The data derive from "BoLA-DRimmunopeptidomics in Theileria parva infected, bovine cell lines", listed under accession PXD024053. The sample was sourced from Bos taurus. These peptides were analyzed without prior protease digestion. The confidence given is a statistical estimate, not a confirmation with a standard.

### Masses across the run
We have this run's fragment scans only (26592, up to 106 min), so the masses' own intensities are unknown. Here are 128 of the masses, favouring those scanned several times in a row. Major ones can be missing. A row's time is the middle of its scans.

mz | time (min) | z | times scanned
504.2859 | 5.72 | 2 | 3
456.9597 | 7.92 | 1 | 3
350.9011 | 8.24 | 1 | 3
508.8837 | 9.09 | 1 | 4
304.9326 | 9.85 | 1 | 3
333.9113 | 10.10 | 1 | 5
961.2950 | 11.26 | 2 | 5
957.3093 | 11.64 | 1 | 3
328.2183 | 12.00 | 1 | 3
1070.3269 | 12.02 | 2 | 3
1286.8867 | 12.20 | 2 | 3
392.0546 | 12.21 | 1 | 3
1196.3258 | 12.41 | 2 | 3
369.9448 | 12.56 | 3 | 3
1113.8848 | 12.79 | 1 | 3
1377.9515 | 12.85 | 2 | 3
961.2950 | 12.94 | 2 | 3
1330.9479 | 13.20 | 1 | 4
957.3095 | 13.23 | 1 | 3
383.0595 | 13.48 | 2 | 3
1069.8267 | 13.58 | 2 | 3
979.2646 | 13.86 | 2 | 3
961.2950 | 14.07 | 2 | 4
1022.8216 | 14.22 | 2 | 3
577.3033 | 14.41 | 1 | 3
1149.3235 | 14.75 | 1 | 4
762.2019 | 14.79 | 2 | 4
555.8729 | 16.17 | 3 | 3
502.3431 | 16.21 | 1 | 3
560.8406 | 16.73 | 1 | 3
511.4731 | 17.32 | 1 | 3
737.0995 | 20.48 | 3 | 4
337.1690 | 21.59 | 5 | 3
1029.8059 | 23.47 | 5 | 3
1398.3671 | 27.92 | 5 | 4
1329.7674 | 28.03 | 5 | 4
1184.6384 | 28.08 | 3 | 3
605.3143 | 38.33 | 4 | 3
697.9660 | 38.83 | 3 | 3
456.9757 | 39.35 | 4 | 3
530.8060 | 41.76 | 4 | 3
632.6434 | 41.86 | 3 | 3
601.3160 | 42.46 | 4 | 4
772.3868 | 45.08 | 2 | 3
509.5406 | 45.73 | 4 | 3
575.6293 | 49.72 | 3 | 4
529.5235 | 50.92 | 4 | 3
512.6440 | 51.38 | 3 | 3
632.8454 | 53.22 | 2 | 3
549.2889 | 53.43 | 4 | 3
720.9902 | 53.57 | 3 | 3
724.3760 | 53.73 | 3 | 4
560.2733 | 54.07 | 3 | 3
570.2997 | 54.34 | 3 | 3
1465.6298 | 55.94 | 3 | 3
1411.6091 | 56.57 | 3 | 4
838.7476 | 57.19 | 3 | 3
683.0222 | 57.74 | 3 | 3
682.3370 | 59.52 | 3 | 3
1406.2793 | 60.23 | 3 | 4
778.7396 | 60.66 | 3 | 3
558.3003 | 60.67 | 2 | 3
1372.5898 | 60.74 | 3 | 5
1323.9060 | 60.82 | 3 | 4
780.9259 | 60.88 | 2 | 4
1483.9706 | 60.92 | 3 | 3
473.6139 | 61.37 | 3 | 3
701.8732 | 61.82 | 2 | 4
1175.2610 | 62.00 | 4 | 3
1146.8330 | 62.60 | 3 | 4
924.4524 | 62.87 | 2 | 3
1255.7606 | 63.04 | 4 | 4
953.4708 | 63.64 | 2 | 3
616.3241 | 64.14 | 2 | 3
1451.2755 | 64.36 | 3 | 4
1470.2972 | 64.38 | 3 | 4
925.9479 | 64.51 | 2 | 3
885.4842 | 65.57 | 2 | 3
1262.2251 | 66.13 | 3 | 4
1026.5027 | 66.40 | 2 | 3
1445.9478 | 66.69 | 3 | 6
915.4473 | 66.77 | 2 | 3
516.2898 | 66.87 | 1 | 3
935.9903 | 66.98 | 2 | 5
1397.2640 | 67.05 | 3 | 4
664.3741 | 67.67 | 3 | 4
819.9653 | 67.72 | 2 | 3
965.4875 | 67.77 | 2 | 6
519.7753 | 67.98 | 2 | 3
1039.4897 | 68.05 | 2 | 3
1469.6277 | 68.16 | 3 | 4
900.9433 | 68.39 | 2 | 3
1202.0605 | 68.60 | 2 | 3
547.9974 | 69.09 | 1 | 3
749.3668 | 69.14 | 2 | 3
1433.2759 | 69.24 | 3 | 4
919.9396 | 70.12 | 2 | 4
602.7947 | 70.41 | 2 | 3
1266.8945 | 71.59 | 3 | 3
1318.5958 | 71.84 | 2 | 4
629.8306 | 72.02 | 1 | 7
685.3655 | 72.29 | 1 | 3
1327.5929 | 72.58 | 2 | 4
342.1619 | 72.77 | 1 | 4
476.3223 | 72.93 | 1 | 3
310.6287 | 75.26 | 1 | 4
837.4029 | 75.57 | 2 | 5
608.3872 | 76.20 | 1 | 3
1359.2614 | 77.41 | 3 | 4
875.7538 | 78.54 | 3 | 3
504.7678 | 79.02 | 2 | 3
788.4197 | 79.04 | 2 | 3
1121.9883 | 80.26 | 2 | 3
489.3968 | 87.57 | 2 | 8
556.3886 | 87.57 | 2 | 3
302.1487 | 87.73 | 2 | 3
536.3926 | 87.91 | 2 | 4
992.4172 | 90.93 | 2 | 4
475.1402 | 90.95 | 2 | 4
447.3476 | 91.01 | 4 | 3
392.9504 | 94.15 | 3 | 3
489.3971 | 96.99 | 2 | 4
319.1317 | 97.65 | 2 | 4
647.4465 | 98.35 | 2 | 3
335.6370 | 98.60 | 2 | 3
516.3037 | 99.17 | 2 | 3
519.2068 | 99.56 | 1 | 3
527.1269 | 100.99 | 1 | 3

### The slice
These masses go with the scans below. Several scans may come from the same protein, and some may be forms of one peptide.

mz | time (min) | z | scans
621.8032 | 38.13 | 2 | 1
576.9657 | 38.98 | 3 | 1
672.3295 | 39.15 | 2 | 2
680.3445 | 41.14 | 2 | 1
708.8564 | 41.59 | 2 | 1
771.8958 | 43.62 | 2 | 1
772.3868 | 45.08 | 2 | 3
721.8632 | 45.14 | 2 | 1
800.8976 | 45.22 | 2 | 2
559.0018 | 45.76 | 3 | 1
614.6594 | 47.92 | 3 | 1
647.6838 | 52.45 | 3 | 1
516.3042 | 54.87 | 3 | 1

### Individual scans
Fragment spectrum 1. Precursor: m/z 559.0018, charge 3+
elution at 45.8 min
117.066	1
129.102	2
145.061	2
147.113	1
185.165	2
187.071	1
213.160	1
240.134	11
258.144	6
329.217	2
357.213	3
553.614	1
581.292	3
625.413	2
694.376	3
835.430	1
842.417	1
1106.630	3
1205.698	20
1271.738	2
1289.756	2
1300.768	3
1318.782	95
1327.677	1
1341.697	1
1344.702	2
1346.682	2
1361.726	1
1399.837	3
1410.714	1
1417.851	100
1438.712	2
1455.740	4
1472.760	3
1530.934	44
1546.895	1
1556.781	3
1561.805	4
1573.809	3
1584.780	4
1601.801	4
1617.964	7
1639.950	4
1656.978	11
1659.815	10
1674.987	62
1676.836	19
Labelled peaks:
ion	m/z
a2	117.066
y1-H2O	129.102
b2	145.061
y1	147.113
int LV-CO	185.165
int LV	213.160
b3-H2O	240.134
b3	258.144
a4	329.217
b4	357.213
y5	581.292
y6	694.376
y10	1106.630
y11	1205.698
y12-H2O	1300.768
y12	1318.782
b14	1399.837
y13	1417.851
y14	1530.934
y15	1617.964
precursor	1674.987
ID: GSLVIVRAGKISFAEK - 0.99
Likely co-fragmented peptide: DSKNIFHFKINQEG [z=3] - y7 835.430, b7 842.417, b11 1344.702, y11 1346.682, b12 1472.760, y13 1561.805, b13 1601.801

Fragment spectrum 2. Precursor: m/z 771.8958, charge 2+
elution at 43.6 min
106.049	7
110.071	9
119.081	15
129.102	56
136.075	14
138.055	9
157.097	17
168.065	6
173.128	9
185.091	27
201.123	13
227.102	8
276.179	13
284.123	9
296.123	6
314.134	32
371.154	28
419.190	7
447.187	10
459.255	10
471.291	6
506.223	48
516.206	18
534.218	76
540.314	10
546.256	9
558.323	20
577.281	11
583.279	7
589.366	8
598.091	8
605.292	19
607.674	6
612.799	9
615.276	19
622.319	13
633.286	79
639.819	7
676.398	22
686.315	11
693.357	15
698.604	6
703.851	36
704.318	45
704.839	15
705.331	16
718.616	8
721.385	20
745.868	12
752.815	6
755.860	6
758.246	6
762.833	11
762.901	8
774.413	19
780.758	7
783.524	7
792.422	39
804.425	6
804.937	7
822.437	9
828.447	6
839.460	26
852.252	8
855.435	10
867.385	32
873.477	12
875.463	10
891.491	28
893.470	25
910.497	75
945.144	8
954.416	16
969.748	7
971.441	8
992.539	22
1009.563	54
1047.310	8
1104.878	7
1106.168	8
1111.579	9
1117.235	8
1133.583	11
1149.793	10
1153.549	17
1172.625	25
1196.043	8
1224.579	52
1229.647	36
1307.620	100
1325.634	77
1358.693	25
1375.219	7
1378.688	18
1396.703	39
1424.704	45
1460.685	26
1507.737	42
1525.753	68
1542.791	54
Labelled peaks:
ion	m/z
y1	119.081
imm Y	136.075
a2	157.097
int TV-CO	173.128
b2	185.091
int TV	201.123
int PE	227.102
int PEG	284.123
b3-H2O	296.123
b3	314.134
b4	371.154
int PEGY	447.187
a5	506.223
b5-H2O	516.206
b5	534.218
int PEGYV	546.256
b11++	577.281
y6	589.366
a6	605.292
b12++	612.799
b6-H2O	615.276
b6	633.286
y7	676.398
b7-H2O	686.315
b14-H2O++	703.851
b7	704.318
y8-NH3	822.437
y8	839.460
b8	867.385
y9-NH3	893.470
y9	910.497
b9	954.416
y10-NH3	992.539
y10	1009.563
b11	1153.549
y11	1172.625
b12	1224.579
y12	1229.647
b13-H2O	1307.620
b13	1325.634
y13	1358.693
a14	1396.703
b14	1424.704
ID: SPEGYVAYSKAATVT-[-0.9840] - 0.99

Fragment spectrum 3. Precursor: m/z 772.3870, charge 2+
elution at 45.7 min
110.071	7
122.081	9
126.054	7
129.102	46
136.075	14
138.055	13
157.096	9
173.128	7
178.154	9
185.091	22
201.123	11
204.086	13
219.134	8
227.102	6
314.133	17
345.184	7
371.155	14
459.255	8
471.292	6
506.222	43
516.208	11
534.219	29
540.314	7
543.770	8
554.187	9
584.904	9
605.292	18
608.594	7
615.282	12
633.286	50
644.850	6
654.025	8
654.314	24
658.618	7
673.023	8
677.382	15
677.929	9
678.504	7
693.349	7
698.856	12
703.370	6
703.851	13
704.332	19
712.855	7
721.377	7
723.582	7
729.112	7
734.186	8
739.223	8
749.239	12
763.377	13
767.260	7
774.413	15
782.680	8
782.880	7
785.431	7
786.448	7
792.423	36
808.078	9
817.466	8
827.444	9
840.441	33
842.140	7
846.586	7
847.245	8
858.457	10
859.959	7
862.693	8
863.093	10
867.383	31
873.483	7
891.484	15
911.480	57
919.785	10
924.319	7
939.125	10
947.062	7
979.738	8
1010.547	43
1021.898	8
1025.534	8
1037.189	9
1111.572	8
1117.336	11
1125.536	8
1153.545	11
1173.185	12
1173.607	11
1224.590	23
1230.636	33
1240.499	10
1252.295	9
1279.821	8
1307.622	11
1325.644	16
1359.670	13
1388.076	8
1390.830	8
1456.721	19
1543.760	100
Against scan 2, this peptide measures about 0.98 Da heavier. Shared peaks include scan 2's b4, b5, b6, b7, b8, b11, b12 and b13. Moved by the same mass: that scan's y7 to 677.382, y8 to 840.441, y9 to 911.480, y10 to 1010.547, y11 to 1173.607.
Labelled peaks:
ion	m/z
imm Y	136.075
a2	157.096
b2	185.091
y2-H2O	201.123
y2	219.134
int PE	227.102
b3	314.133
b4	371.155
a5	506.222
b5-H2O	516.208
b5	534.219
a6	605.292
b6-H2O	615.282
b6	633.286
b13-H2O++	654.314
y7	677.382
b14-H2O++	703.851
b7	704.332
b14++	712.855
precursor-H2O++	763.377
y8	840.441
b8	867.383
y9	911.480
y10	1010.547
b11	1153.545
y11	1173.607
b12	1224.590
y12	1230.636
b13-H2O	1307.622
b13	1325.644
y13	1359.670
y14	1456.721
precursor	1543.760
ID: SPEGYVAYSKAATVT - 0.99

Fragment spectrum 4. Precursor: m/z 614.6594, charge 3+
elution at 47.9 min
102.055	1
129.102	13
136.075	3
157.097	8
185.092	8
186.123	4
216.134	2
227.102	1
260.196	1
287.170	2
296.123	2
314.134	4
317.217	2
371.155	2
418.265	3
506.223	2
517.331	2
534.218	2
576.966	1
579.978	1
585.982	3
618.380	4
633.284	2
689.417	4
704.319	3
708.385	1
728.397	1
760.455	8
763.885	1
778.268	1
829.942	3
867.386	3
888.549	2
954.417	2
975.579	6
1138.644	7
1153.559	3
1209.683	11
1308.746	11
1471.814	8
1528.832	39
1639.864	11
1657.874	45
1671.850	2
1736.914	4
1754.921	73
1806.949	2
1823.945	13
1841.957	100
Relative to scan 3, this peptide measures about 298.20 Da heavier. Recurring here: scan 3's b2, b3, b4, b5, b6, b7, b8 and b11. Moved by the same mass: scan 3's y2 to 517.331 (y5 here), y7 to 975.579 (y10 here), y8 to 1138.644 (y11 here), y9 to 1209.683 (y12 here), y10 to 1308.746 (y13 here).
Labelled peaks:
ion	m/z
imm E	102.055
imm Y	136.075
a2	157.097
b2	185.092
int GK	186.123
int SK	216.134
int PE	227.102
y2	260.196
int SKA	287.170
b3-H2O	296.123
b3	314.134
y3	317.217
b4	371.155
y4	418.265
a5	506.223
y5	517.331
b5	534.218
y6	618.380
b6	633.284
y7	689.417
b7	704.319
y8	760.455
b8	867.386
y9	888.549
b9	954.417
y10	975.579
y11	1138.644
b11	1153.559
y12	1209.683
y13	1308.746
y14	1471.814
y15	1528.832
y16-H2O	1639.864
y16	1657.874
y17-H2O	1736.914
y17	1754.921
precursor	1841.957
ID: SPEGYVAYSKAATVTGKL - 0.99

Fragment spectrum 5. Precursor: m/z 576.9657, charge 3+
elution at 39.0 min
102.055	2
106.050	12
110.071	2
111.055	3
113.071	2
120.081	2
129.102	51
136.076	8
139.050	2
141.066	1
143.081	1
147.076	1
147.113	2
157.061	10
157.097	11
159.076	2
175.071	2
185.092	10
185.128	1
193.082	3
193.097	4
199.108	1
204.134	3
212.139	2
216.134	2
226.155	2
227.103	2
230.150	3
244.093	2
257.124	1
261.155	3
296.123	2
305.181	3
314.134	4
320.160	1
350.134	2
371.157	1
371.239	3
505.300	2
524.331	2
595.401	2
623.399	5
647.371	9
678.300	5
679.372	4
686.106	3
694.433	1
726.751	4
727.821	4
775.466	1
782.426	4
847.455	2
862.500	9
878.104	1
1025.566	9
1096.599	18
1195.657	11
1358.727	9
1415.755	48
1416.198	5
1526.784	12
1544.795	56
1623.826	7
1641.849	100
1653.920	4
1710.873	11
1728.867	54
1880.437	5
Relative to scan 4, this peptide measures about 113.08 Da lighter. The peaks in common include that scan's b2, b3 and b4. Shifted by that mass: that scan's y2 to 147.113 (y1 here), y3 to 204.134 (y2 here), y4 to 305.181 (y3 here), y6 to 505.300 (y5 here), y8 to 647.371 (y7 here).
Labelled peaks:
ion	m/z
imm E	102.055
y1-H2O	129.102
imm Y	136.076
int TG-H2O	141.066
int AA	143.081
y1	147.113
a2	157.097
int TG	159.076
b2	185.092
int PE-CO	199.108
y2	204.134
int SK	216.134
int PE	227.103
b3-H2O	296.123
y3	305.181
b3	314.134
int GYV	320.160
int EGY	350.134
b4	371.157
y5	505.300
y7	647.371
y8	775.466
y9	862.500
y10	1025.566
y11	1096.599
y12	1195.657
y13	1358.727
y14	1415.755
y15-H2O	1526.784
y15	1544.795
y16-H2O	1623.826
y16	1641.849
ID: SPEGYVAYSKAATVTGK - 0.99

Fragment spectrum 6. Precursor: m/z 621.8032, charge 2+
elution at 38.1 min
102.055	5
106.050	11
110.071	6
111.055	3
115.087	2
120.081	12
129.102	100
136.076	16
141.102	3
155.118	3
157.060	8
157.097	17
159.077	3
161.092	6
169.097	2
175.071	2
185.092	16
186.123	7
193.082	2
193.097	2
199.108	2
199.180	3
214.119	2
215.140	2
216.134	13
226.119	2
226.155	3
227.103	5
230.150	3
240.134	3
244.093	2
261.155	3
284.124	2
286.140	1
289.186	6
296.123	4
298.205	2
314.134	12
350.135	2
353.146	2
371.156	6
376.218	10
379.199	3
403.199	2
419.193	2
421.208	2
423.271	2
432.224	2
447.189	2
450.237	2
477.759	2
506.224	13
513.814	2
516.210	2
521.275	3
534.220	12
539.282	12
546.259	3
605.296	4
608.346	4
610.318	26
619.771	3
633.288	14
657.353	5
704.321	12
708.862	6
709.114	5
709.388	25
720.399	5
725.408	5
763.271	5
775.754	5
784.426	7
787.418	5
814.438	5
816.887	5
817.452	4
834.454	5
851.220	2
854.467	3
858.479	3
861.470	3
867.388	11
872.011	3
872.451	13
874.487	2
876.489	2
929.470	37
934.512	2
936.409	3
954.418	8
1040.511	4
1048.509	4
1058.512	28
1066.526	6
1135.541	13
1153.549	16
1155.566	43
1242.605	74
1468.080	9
Relative to scan 3, this peptide measures about 301.17 Da lighter. Recurring here: that scan's b2, b3, b4, b5, b6, b7, b8 and b11. Moved by the same mass: scan 3's y7 to 376.218 (y4 here), y8 to 539.282 (y5 here), y9 to 610.318 (y6 here), y10 to 709.388 (y7 here), y11 to 872.451 (y8 here).
Labelled peaks:
ion	m/z
imm E	102.055
imm Y	136.076
a2	157.097
y2	161.092
b2	185.092
int PE-CO	199.108
int SK	216.134
int PE	227.103
int PEG	284.124
a3	286.140
y3	289.186
b3-H2O	296.123
b3	314.134
int EGY	350.135
b4-H2O	353.146
b4	371.156
y4	376.218
int YSK	379.199
int VAYS	421.208
int PEGY	447.189
int AYSK	450.237
a5	506.224
b5-H2O	516.210
y5-H2O	521.275
b5	534.220
y5	539.282
int PEGYV	546.259
a6	605.296
y6	610.318
b6	633.288
b7	704.321
y7	709.388
b8	867.388
y8	872.451
y9	929.470
b9-H2O	936.409
b9	954.418
y10-H2O	1040.511
y10	1058.512
b11-H2O	1135.541
b11	1153.549
y11	1155.566
precursor	1242.605
ID: SPEGYVAYSKAA - 0.99

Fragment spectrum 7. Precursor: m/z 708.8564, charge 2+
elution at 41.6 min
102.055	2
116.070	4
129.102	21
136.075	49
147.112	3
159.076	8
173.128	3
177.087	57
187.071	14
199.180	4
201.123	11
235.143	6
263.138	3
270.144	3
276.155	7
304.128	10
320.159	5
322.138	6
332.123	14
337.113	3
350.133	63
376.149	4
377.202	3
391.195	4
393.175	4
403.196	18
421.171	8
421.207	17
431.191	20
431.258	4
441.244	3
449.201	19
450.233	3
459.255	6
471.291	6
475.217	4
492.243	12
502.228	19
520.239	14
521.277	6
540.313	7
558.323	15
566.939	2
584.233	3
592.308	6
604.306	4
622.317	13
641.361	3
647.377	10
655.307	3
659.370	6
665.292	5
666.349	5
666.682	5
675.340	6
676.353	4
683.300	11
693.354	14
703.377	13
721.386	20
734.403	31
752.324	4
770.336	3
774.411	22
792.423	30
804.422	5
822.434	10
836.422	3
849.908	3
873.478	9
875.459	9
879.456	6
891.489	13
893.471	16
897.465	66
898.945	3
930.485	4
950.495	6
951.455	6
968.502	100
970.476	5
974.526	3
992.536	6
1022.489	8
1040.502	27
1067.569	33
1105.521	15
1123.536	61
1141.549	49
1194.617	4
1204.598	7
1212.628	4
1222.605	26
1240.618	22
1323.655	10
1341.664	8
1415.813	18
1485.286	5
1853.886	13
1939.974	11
Labelled peaks:
ion	m/z
a1	102.055
imm Y	136.075
a2	159.076
int TV-CO	173.128
y2	177.087
b2	187.071
int TV	201.123
int YV-CO	235.143
int YV	263.138
y3	276.155
int GYV	320.159
a3	322.138
b3-H2O	332.123
b3	350.133
y4	377.202
int GYVA	391.195
a4	421.207
b4-H2O	431.191
b4	449.201
int AYSK	450.233
a5	492.243
b5-H2O	502.228
b5	520.239
y7	647.377
a6	655.307
b6-H2O	665.292
b6	683.300
y8	734.403
b7-H2O	752.324
b7	770.336
y9-H2O	879.456
y9	897.465
y10-H2O	950.495
b9-H2O	951.455
y10	968.502
b10-H2O	1022.489
b10	1040.502
y11	1067.569
b11-H2O	1123.536
b11	1141.549
y12-H2O	1212.628
b12-H2O	1222.605
b12	1240.618
b13-H2O	1323.655
b13	1341.664
ID: EGYVAYSKAATVTG - 0.99

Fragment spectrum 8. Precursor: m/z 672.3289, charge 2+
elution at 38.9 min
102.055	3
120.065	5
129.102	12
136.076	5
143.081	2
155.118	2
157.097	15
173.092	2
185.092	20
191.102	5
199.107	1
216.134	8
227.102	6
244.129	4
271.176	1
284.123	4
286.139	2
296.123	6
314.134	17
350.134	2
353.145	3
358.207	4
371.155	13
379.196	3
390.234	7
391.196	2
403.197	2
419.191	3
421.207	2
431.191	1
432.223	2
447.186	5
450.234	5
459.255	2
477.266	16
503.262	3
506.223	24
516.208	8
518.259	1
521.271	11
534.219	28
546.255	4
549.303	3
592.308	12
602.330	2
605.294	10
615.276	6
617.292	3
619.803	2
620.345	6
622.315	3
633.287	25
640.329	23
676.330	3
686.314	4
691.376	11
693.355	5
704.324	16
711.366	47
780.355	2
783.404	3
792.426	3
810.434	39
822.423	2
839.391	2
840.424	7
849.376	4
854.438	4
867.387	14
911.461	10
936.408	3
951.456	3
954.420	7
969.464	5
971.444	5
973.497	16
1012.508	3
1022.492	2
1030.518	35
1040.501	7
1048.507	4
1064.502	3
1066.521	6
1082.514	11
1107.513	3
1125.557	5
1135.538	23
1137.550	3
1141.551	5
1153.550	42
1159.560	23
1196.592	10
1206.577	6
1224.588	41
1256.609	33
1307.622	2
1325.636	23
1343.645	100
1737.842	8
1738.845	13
Compared with scan 6, the neutral mass is about 101.05 Da heavier. Recurring here: scan 6's b3, b4, b5, b6, b7, b8, b9 and b11. Shifted by that mass: that scan's y3 to 390.234 (y4 here), y4 to 477.266 (y5 here), y5 to 640.329 (y6 here), y6 to 711.366 (y7 here), y7 to 810.434 (y8 here).
Labelled peaks:
ion	m/z
y1-H2O	102.055
y1	120.065
imm Y	136.076
int AA	143.081
a2	157.097
y2-H2O	173.092
b2	185.092
y2	191.102
int PE-CO	199.107
int SK	216.134
int PE	227.102
y3-H2O	244.129
int KAA	271.176
int PEG	284.123
a3	286.139
b3-H2O	296.123
b3	314.134
int EGY	350.134
b4-H2O	353.145
int SKAA	358.207
b4	371.155
int YSK	379.196
y4	390.234
int GYVA	391.196
int VAYS	421.207
int PEGY	447.186
int AYSK	450.234
y5-H2O	459.255
y5	477.266
a5	506.223
b5-H2O	516.208
b5	534.219
int PEGYV	546.255
a6	605.294
b6-H2O	615.276
int PEGYVA	617.292
y12-H2O++	619.803
y6-H2O	622.315
b6	633.287
y6	640.329
a7	676.330
b7-H2O	686.314
y7-H2O	693.355
b7	704.324
y7	711.366
y8-H2O	792.426
y8	810.434
a8	839.391
b8-H2O	849.376
b8	867.387
b9-H2O	936.408
b9	954.420
y9	973.497
y10-H2O	1012.508
y10	1030.518
b10-H2O	1064.502
b10	1082.514
a11	1125.557
b11-H2O	1135.538
y11-H2O	1141.551
b11	1153.550
y11	1159.560
a12	1196.592
b12-H2O	1206.577
b12	1224.588
y12	1256.609
precursor	1343.645
ID: SPEGYVAYSKAAT - 0.99

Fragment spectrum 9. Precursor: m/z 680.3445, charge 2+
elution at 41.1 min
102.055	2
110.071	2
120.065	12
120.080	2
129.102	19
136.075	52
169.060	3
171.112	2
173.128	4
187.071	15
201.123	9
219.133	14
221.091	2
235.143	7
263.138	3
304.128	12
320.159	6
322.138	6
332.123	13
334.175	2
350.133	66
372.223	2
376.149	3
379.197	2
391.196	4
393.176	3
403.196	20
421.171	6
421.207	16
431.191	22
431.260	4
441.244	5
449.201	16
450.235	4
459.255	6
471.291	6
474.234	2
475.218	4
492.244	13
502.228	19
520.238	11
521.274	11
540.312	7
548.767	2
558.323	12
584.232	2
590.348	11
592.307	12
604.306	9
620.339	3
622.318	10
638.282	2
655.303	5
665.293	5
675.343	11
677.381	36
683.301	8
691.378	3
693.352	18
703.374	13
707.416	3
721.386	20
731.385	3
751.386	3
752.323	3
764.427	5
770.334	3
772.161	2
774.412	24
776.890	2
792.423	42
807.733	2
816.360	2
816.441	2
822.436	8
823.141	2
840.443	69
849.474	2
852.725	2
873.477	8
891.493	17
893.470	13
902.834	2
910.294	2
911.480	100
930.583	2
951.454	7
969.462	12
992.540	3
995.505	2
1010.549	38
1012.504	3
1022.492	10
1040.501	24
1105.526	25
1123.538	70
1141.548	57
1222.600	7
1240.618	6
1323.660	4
Relative to scan 7, this peptide measures about 57.02 Da lighter. Recurring here: scan 7's b3, b4, b5, b6, b7, b10, b11 and b12. Moved by the same mass: scan 7's y2 to 120.065 (y1 here), y3 to 219.133 (y2 here), y7 to 590.348 (y6 here), y8 to 677.381 (y7 here), y9 to 840.443 (y8 here).
Labelled peaks:
ion	m/z
a1	102.055
y1	120.065
imm Y	136.075
b2-H2O	169.060
int VA	171.112
b2	187.071
y2-H2O	201.123
y2	219.133
int GY	221.091
int YV-CO	235.143
int YV	263.138
int GYV	320.159
a3	322.138
b3-H2O	332.123
int YVA	334.175
b3	350.133
int KAAT	372.223
int YSK	379.197
int GYVA	391.196
a4	421.207
b4-H2O	431.191
b4	449.201
int AYSK	450.235
a5	492.244
b5-H2O	502.228
b5	520.238
y6	590.348
a6	655.303
b6-H2O	665.293
y7	677.381
b6	683.301
b7-H2O	752.323
b7	770.334
y8-H2O	822.436
y8	840.443
y9-H2O	893.470
y9	911.480
b9-H2O	951.454
b9	969.462
y10-H2O	992.540
y10	1010.549
a10	1012.504
b10-H2O	1022.492
b10	1040.501
b11-H2O	1123.538
b11	1141.548
b12-H2O	1222.600
b12	1240.618
ID: EGYVAYSKAATVT - 0.99

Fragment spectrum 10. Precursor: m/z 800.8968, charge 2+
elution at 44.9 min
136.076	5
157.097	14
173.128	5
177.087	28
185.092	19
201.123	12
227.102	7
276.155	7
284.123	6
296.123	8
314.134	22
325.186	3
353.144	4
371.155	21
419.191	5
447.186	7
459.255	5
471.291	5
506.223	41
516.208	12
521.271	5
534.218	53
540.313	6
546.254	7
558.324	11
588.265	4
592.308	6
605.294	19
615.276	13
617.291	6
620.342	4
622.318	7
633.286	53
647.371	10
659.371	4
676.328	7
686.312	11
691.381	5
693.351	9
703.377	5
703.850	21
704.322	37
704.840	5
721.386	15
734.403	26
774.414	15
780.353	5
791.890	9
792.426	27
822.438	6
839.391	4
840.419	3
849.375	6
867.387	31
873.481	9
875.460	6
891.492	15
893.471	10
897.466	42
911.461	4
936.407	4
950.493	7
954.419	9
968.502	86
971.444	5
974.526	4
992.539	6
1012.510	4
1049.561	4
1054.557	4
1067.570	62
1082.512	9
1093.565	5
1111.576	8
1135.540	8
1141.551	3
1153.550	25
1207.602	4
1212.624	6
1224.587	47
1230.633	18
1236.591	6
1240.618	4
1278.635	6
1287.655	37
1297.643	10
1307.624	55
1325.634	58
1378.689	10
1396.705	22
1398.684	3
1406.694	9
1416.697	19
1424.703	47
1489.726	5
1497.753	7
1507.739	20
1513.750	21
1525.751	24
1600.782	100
Compared with scan 3, this peptide measures about 57.02 Da heavier. Recurring here: that scan's b4, b5, b6, b7, b8, b11, b12 and b13. Shifted by that mass: that scan's y2 to 276.155 (y3 here), y7 to 734.403 (y8 here), y8 to 897.466 (y9 here), y9 to 968.502 (y10 here), y10 to 1067.570 (y11 here).
Labelled peaks:
ion	m/z
imm Y	136.076
a2	157.097
int TV-CO	173.128
y2	177.087
b2	185.092
int TV	201.123
int PE	227.102
y3	276.155
int PEG	284.123
b3-H2O	296.123
b3	314.134
b4-H2O	353.144
b4	371.155
int PEGY	447.186
a5	506.223
b5-H2O	516.208
b5	534.218
int PEGYV	546.254
a6	605.294
b6-H2O	615.276
int PEGYVA	617.291
b6	633.286
y7	647.371
a7	676.328
b7-H2O	686.312
b14-H2O++	703.850
b7	704.322
y8	734.403
precursor-H2O++	791.890
a8	839.391
b8-H2O	849.375
b8	867.387
y9	897.466
b9-H2O	936.407
y10-H2O	950.493
b9	954.419
y10	968.502
y11-H2O	1049.561
y11	1067.570
b10	1082.512
b11-H2O	1135.540
b11	1153.550
y12-H2O	1212.624
b12	1224.587
y12	1230.633
y13	1287.655
a13	1297.643
b13-H2O	1307.624
b13	1325.634
a14	1396.705
y14-H2O	1398.684
b14-H2O	1406.694
y14	1416.697
b14	1424.703
a15	1497.753
b15-H2O	1507.739
y15	1513.750
b15	1525.751
precursor	1600.782
ID: SPEGYVAYSKAATVTG - 0.99

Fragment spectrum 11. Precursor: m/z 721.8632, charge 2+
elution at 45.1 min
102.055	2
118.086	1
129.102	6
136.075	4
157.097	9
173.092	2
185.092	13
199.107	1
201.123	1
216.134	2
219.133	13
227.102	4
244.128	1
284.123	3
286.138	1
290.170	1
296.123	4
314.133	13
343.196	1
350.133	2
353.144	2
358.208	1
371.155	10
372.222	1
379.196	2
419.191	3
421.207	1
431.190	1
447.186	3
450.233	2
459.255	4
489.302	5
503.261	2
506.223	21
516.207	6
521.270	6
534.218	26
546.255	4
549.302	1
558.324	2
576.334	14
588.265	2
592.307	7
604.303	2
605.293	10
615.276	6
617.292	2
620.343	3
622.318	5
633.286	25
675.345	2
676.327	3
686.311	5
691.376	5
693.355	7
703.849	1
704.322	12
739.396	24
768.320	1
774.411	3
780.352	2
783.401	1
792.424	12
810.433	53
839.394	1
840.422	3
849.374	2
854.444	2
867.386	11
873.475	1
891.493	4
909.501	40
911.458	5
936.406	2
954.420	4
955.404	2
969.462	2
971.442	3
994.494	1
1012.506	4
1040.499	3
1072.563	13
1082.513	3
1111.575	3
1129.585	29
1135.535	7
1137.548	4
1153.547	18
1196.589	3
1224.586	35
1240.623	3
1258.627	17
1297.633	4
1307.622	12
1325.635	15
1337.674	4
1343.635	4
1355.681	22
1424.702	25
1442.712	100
Against scan 8, the neutral mass is about 99.07 Da heavier. Recurring here: scan 8's b5, b6, b7, b8, b9, b10, b11 and b12. Shifted by that mass: that scan's y1 to 219.133 (y2 here), y2 to 290.170 (y3 here), y4 to 489.302 (y5 here), y5 to 576.334 (y6 here), y6 to 739.396 (y7 here).
Labelled peaks:
ion	m/z
imm E	102.055
y1	118.086
imm Y	136.075
a2	157.097
int AT	173.092
b2	185.092
int PE-CO	199.107
y2-H2O	201.123
int SK	216.134
y2	219.133
int PE	227.102
int AAT	244.128
int PEG	284.123
a3	286.138
y3	290.170
b3-H2O	296.123
b3	314.133
y4-H2O	343.196
int EGY	350.133
b4-H2O	353.144
int SKAA	358.208
b4	371.155
int KAAT	372.222
int YSK	379.196
int VAYS	421.207
int PEGY	447.186
int AYSK	450.233
y5	489.302
a5	506.223
b5-H2O	516.207
b5	534.218
int PEGYV	546.255
y6-H2O	558.324
y6	576.334
a6	605.293
b6-H2O	615.276
int PEGYVA	617.292
b6	633.286
a7	676.327
b7-H2O	686.311
b7	704.322
y7	739.396
y8-H2O	792.424
y8	810.433
a8	839.394
b8-H2O	849.374
b8	867.386
y9-H2O	891.493
y9	909.501
b9-H2O	936.406
b9	954.420
y10	1072.563
b10	1082.513
y11-H2O	1111.575
y11	1129.585
b11-H2O	1135.535
b11	1153.547
a12	1196.589
b12	1224.586
y12-H2O	1240.623
y12	1258.627
a13	1297.633
b13-H2O	1307.622
b13	1325.635
y13-H2O	1337.674
y13	1355.681
precursor	1442.712
ID: SPEGYVAYSKAATV - 0.99

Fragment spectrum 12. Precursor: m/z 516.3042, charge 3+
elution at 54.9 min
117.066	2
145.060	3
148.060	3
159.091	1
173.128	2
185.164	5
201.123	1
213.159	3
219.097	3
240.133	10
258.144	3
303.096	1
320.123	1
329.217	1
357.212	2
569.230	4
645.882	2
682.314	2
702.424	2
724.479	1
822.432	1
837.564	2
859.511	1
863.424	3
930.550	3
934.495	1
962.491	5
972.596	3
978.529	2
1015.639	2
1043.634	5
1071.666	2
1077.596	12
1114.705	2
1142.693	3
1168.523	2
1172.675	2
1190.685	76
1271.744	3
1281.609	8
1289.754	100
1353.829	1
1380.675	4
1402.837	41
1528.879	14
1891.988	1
Compared with scan 1, the neutral mass is about 128.09 Da lighter. The peaks in common include that scan's b2, b3 and b4. Moved by the same mass: that scan's y10 to 978.529 (y9 here), y11 to 1077.596 (y10 here), y12 to 1190.685 (y11 here), y13 to 1289.754 (y12 here), y14 to 1402.837 (y13 here).
Labelled peaks:
ion	m/z
a2	117.066
b2	145.060
y1	148.060
int SL-CO	173.128
int LV-CO	185.164
int SL	201.123
int LV	213.159
y2	219.097
b3-H2O	240.133
b3	258.144
a4	329.217
b4	357.212
y8	822.432
y9	978.529
y10	1077.596
y11-H2O	1172.675
y11	1190.685
y12-H2O	1271.744
y12	1289.754
y13	1402.837
ID: GSLVIVRAGKISFAE - 0.99
Likely co-fragmented peptide: DPQNNLVIFHRGDHVWD [z=4] - y2 320.123, b5 569.230, b6 682.314, y9 1168.523, y10 1281.609, y11 1380.675

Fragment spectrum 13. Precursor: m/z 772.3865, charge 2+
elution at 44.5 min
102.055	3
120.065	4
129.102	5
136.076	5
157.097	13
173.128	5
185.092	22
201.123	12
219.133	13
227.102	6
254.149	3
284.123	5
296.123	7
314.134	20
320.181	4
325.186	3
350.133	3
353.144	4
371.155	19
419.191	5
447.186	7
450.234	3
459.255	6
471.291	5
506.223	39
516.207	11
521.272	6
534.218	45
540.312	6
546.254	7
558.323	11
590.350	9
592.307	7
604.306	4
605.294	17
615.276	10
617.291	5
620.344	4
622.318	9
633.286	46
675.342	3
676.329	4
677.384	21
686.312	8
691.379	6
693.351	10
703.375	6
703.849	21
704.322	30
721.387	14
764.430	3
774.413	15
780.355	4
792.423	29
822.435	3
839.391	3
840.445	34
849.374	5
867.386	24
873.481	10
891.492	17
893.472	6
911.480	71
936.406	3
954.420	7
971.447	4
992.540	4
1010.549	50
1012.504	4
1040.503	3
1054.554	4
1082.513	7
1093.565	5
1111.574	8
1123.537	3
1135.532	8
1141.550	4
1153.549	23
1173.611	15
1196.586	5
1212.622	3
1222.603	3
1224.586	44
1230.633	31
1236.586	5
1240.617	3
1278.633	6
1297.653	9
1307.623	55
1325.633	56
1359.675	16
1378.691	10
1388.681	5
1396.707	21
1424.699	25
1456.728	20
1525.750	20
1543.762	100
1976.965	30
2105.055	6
The same precursor as scan 3. Shared peaks include scan 3's y7, y8, y9, y10, y11, y12, y13 and y14.
Labelled peaks:
ion	m/z
y1-H2O	102.055
y1	120.065
imm Y	136.076
a2	157.097
b2	185.092
y2-H2O	201.123
y2	219.133
int PE	227.102
int PEG	284.123
b3-H2O	296.123
b3	314.134
y3	320.181
int EGY	350.133
b4-H2O	353.144
b4	371.155
int PEGY	447.186
int AYSK	450.234
a5	506.223
b5-H2O	516.207
b5	534.218
int PEGYV	546.254
y6	590.350
a6	605.294
b6-H2O	615.276
int PEGYVA	617.291
b6	633.286
a7	676.329
y7	677.384
b7-H2O	686.312
b14-H2O++	703.849
b7	704.322
y8-H2O	822.435
a8	839.391
y8	840.445
b8-H2O	849.374
b8	867.386
y9-H2O	893.472
y9	911.480
b9-H2O	936.406
b9	954.420
y10-H2O	992.540
y10	1010.549
b10	1082.513
b11-H2O	1135.532
b11	1153.549
y11	1173.611
a12	1196.586
y12-H2O	1212.622
b12	1224.586
y12	1230.633
b13-H2O	1307.623
b13	1325.633
y13	1359.675
a14	1396.707
b14	1424.699
y14	1456.728
precursor	1543.762
ID: SPEGYVAYSKAATVT - 0.99

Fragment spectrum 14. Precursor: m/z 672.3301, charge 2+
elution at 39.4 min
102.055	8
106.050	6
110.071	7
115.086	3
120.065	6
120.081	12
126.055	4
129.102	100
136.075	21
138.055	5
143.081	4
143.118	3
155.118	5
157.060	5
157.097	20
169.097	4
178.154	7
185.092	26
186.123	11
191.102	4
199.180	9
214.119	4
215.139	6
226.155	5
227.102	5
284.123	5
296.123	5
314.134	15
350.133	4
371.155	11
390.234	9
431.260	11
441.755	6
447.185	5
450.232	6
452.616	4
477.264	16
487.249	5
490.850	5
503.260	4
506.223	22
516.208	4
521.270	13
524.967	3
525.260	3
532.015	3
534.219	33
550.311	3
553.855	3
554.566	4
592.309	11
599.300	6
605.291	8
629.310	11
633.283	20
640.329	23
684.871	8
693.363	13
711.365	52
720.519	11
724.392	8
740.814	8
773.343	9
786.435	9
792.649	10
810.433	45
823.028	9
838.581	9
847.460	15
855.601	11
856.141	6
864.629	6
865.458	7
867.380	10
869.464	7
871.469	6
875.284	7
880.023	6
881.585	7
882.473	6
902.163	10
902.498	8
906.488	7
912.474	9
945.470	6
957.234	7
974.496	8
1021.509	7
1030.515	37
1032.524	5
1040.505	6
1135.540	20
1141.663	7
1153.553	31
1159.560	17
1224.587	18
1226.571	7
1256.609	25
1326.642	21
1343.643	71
The same precursor as scan 8. Recurring here: that scan's y4, y5, y6, y7, y8, y10, y11 and y12.
Labelled peaks:
ion	m/z
y1-H2O	102.055
int AA-CO	115.086
y1	120.065
imm Y	136.075
int AA	143.081
a2	157.097
b2	185.092
y2	191.102
int PE	227.102
int PEG	284.123
b3-H2O	296.123
b3	314.134
int EGY	350.133
b4	371.155
y4	390.234
int PEGY	447.185
int AYSK	450.232
y5	477.264
y9++	487.249
a5	506.223
b5-H2O	516.208
b5	534.219
a6	605.291
b6	633.283
y6	640.329
y7-H2O	693.363
y7	711.365
y8	810.433
b8	867.380
y10	1030.515
b11-H2O	1135.540
b11	1153.553
y11	1159.560
b12	1224.587
y12	1256.609
precursor	1343.643
ID: SPEGYVAYSKAAT - 0.99

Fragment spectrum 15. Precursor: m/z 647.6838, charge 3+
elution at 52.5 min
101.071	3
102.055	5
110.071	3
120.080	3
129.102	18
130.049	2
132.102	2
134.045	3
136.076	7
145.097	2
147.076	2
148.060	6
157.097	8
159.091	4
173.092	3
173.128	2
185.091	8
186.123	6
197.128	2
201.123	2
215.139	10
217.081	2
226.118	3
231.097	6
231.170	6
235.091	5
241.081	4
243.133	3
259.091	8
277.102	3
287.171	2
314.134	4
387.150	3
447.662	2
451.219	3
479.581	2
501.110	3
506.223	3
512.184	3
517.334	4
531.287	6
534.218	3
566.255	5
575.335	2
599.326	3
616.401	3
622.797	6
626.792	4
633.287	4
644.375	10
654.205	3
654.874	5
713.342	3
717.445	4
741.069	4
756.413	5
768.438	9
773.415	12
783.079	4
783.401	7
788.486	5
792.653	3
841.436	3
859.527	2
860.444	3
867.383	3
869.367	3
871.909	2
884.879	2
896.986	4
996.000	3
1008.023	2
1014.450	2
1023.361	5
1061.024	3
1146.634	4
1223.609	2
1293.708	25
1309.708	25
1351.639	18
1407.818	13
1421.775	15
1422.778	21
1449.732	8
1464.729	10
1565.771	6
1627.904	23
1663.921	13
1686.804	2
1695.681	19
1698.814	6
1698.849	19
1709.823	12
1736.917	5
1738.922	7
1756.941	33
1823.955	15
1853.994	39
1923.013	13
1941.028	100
Compared with scan 4, this peptide measures about 99.07 Da heavier. Recurring here: that scan's b2, b3, b5, b6 and b8. Moved by the same mass: scan 4's y4 to 517.334 (y5 here), y5 to 616.401 (y6 here), y6 to 717.445 (y7 here), y7 to 788.486 (y8 here), y8 to 859.527 (y9 here).
Labelled peaks:
ion	m/z
imm E	102.055
imm Y	136.076
a2	157.097
b2	185.091
y2	231.170
int SKA	287.171
b3	314.134
a5	506.223
y5	517.334
b5	534.218
y6	616.401
b6	633.287
y13++	654.874
y7	717.445
y8	788.486
y9	859.527
b8	867.383
y14	1407.818
y16	1627.904
y17-H2O	1738.922
y17	1756.941
b18	1823.955
y18	1853.994
precursor	1941.028
ID: SPEGYVAYSKAATVTGKLV - 0.99

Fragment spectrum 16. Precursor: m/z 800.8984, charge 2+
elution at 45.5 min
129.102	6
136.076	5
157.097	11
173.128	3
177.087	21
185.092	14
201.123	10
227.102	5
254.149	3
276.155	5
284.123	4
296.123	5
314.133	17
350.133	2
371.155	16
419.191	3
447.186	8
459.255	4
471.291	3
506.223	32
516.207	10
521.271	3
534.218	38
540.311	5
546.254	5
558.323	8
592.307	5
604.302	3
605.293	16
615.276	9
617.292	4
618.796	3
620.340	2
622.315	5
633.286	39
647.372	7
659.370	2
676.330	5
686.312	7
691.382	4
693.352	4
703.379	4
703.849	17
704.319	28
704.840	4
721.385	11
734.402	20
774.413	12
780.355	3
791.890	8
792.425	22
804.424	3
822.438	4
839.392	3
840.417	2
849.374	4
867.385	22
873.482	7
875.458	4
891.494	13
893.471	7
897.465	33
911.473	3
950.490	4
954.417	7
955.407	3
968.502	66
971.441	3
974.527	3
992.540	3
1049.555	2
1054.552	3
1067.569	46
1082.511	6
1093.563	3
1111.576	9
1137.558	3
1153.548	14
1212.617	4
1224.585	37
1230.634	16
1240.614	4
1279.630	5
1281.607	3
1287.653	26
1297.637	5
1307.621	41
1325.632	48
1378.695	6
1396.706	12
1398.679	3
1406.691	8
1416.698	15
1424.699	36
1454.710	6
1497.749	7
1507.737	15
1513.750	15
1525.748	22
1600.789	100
The same precursor as scan 10. The peaks in common include that scan's y8, y9, y10, y11, y12, y13, y14 and y15.
Labelled peaks:
ion	m/z
imm Y	136.076
a2	157.097
int TV-CO	173.128
y2	177.087
b2	185.092
int TV	201.123
int PE	227.102
y3	276.155
int PEG	284.123
b3-H2O	296.123
b3	314.133
int EGY	350.133
b4	371.155
int PEGY	447.186
a5	506.223
b5-H2O	516.207
b5	534.218
int PEGYV	546.254
a6	605.293
b6-H2O	615.276
int PEGYVA	617.292
b6	633.286
y7	647.372
a7	676.330
b7-H2O	686.312
b14-H2O++	703.849
b7	704.319
y8	734.402
precursor-H2O++	791.890
a8	839.392
b8-H2O	849.374
b8	867.385
y9	897.465
y10-H2O	950.490
b9	954.417
y10	968.502
y11-H2O	1049.555
y11	1067.569
b10	1082.511
b11	1153.548
y12-H2O	1212.617
b12	1224.585
y12	1230.634
y13	1287.653
a13	1297.637
b13-H2O	1307.621
b13	1325.632
a14	1396.706
y14-H2O	1398.679
b14-H2O	1406.691
y14	1416.698
b14	1424.699
a15	1497.749
b15-H2O	1507.737
y15	1513.750
b15	1525.748
precursor	1600.789
ID: SPEGYVAYSKAATVTG - 0.99

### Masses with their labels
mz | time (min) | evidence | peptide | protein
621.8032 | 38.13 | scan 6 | SPEGYVAYSKAA | TFRC
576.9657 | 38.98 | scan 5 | SPEGYVAYSKAATVTGK | TFRC
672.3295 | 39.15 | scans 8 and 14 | SPEGYVAYSKAAT | TFRC
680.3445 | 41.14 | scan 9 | EGYVAYSKAATVT | TFRC
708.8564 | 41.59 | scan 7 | EGYVAYSKAATVTG | TFRC
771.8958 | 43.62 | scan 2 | SPEGYVAYSKAATVT-[-0.9840] | TFRC
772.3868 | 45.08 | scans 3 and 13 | SPEGYVAYSKAATVT | TFRC
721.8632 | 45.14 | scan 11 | SPEGYVAYSKAATV | TFRC
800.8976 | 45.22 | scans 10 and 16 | SPEGYVAYSKAATVTG | TFRC
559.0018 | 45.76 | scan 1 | GSLVIVRAGKISFAEK | TFRC
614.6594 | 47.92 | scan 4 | SPEGYVAYSKAATVTGKL | TFRC
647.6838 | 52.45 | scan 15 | SPEGYVAYSKAATVTGKLV | TFRC
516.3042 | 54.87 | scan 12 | GSLVIVRAGKISFAE | TFRC

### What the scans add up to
- Scans 1, 2, 3, 4, 5, 6, 7, 8, 9, 10, 11, 12, 13, 14, 15 and 16: 12 peptides of Transferrin receptor protein 1 (TFRC, A0AAA9U1C1). These scans cover residues 261-279 and 298-313 of its 806 residues.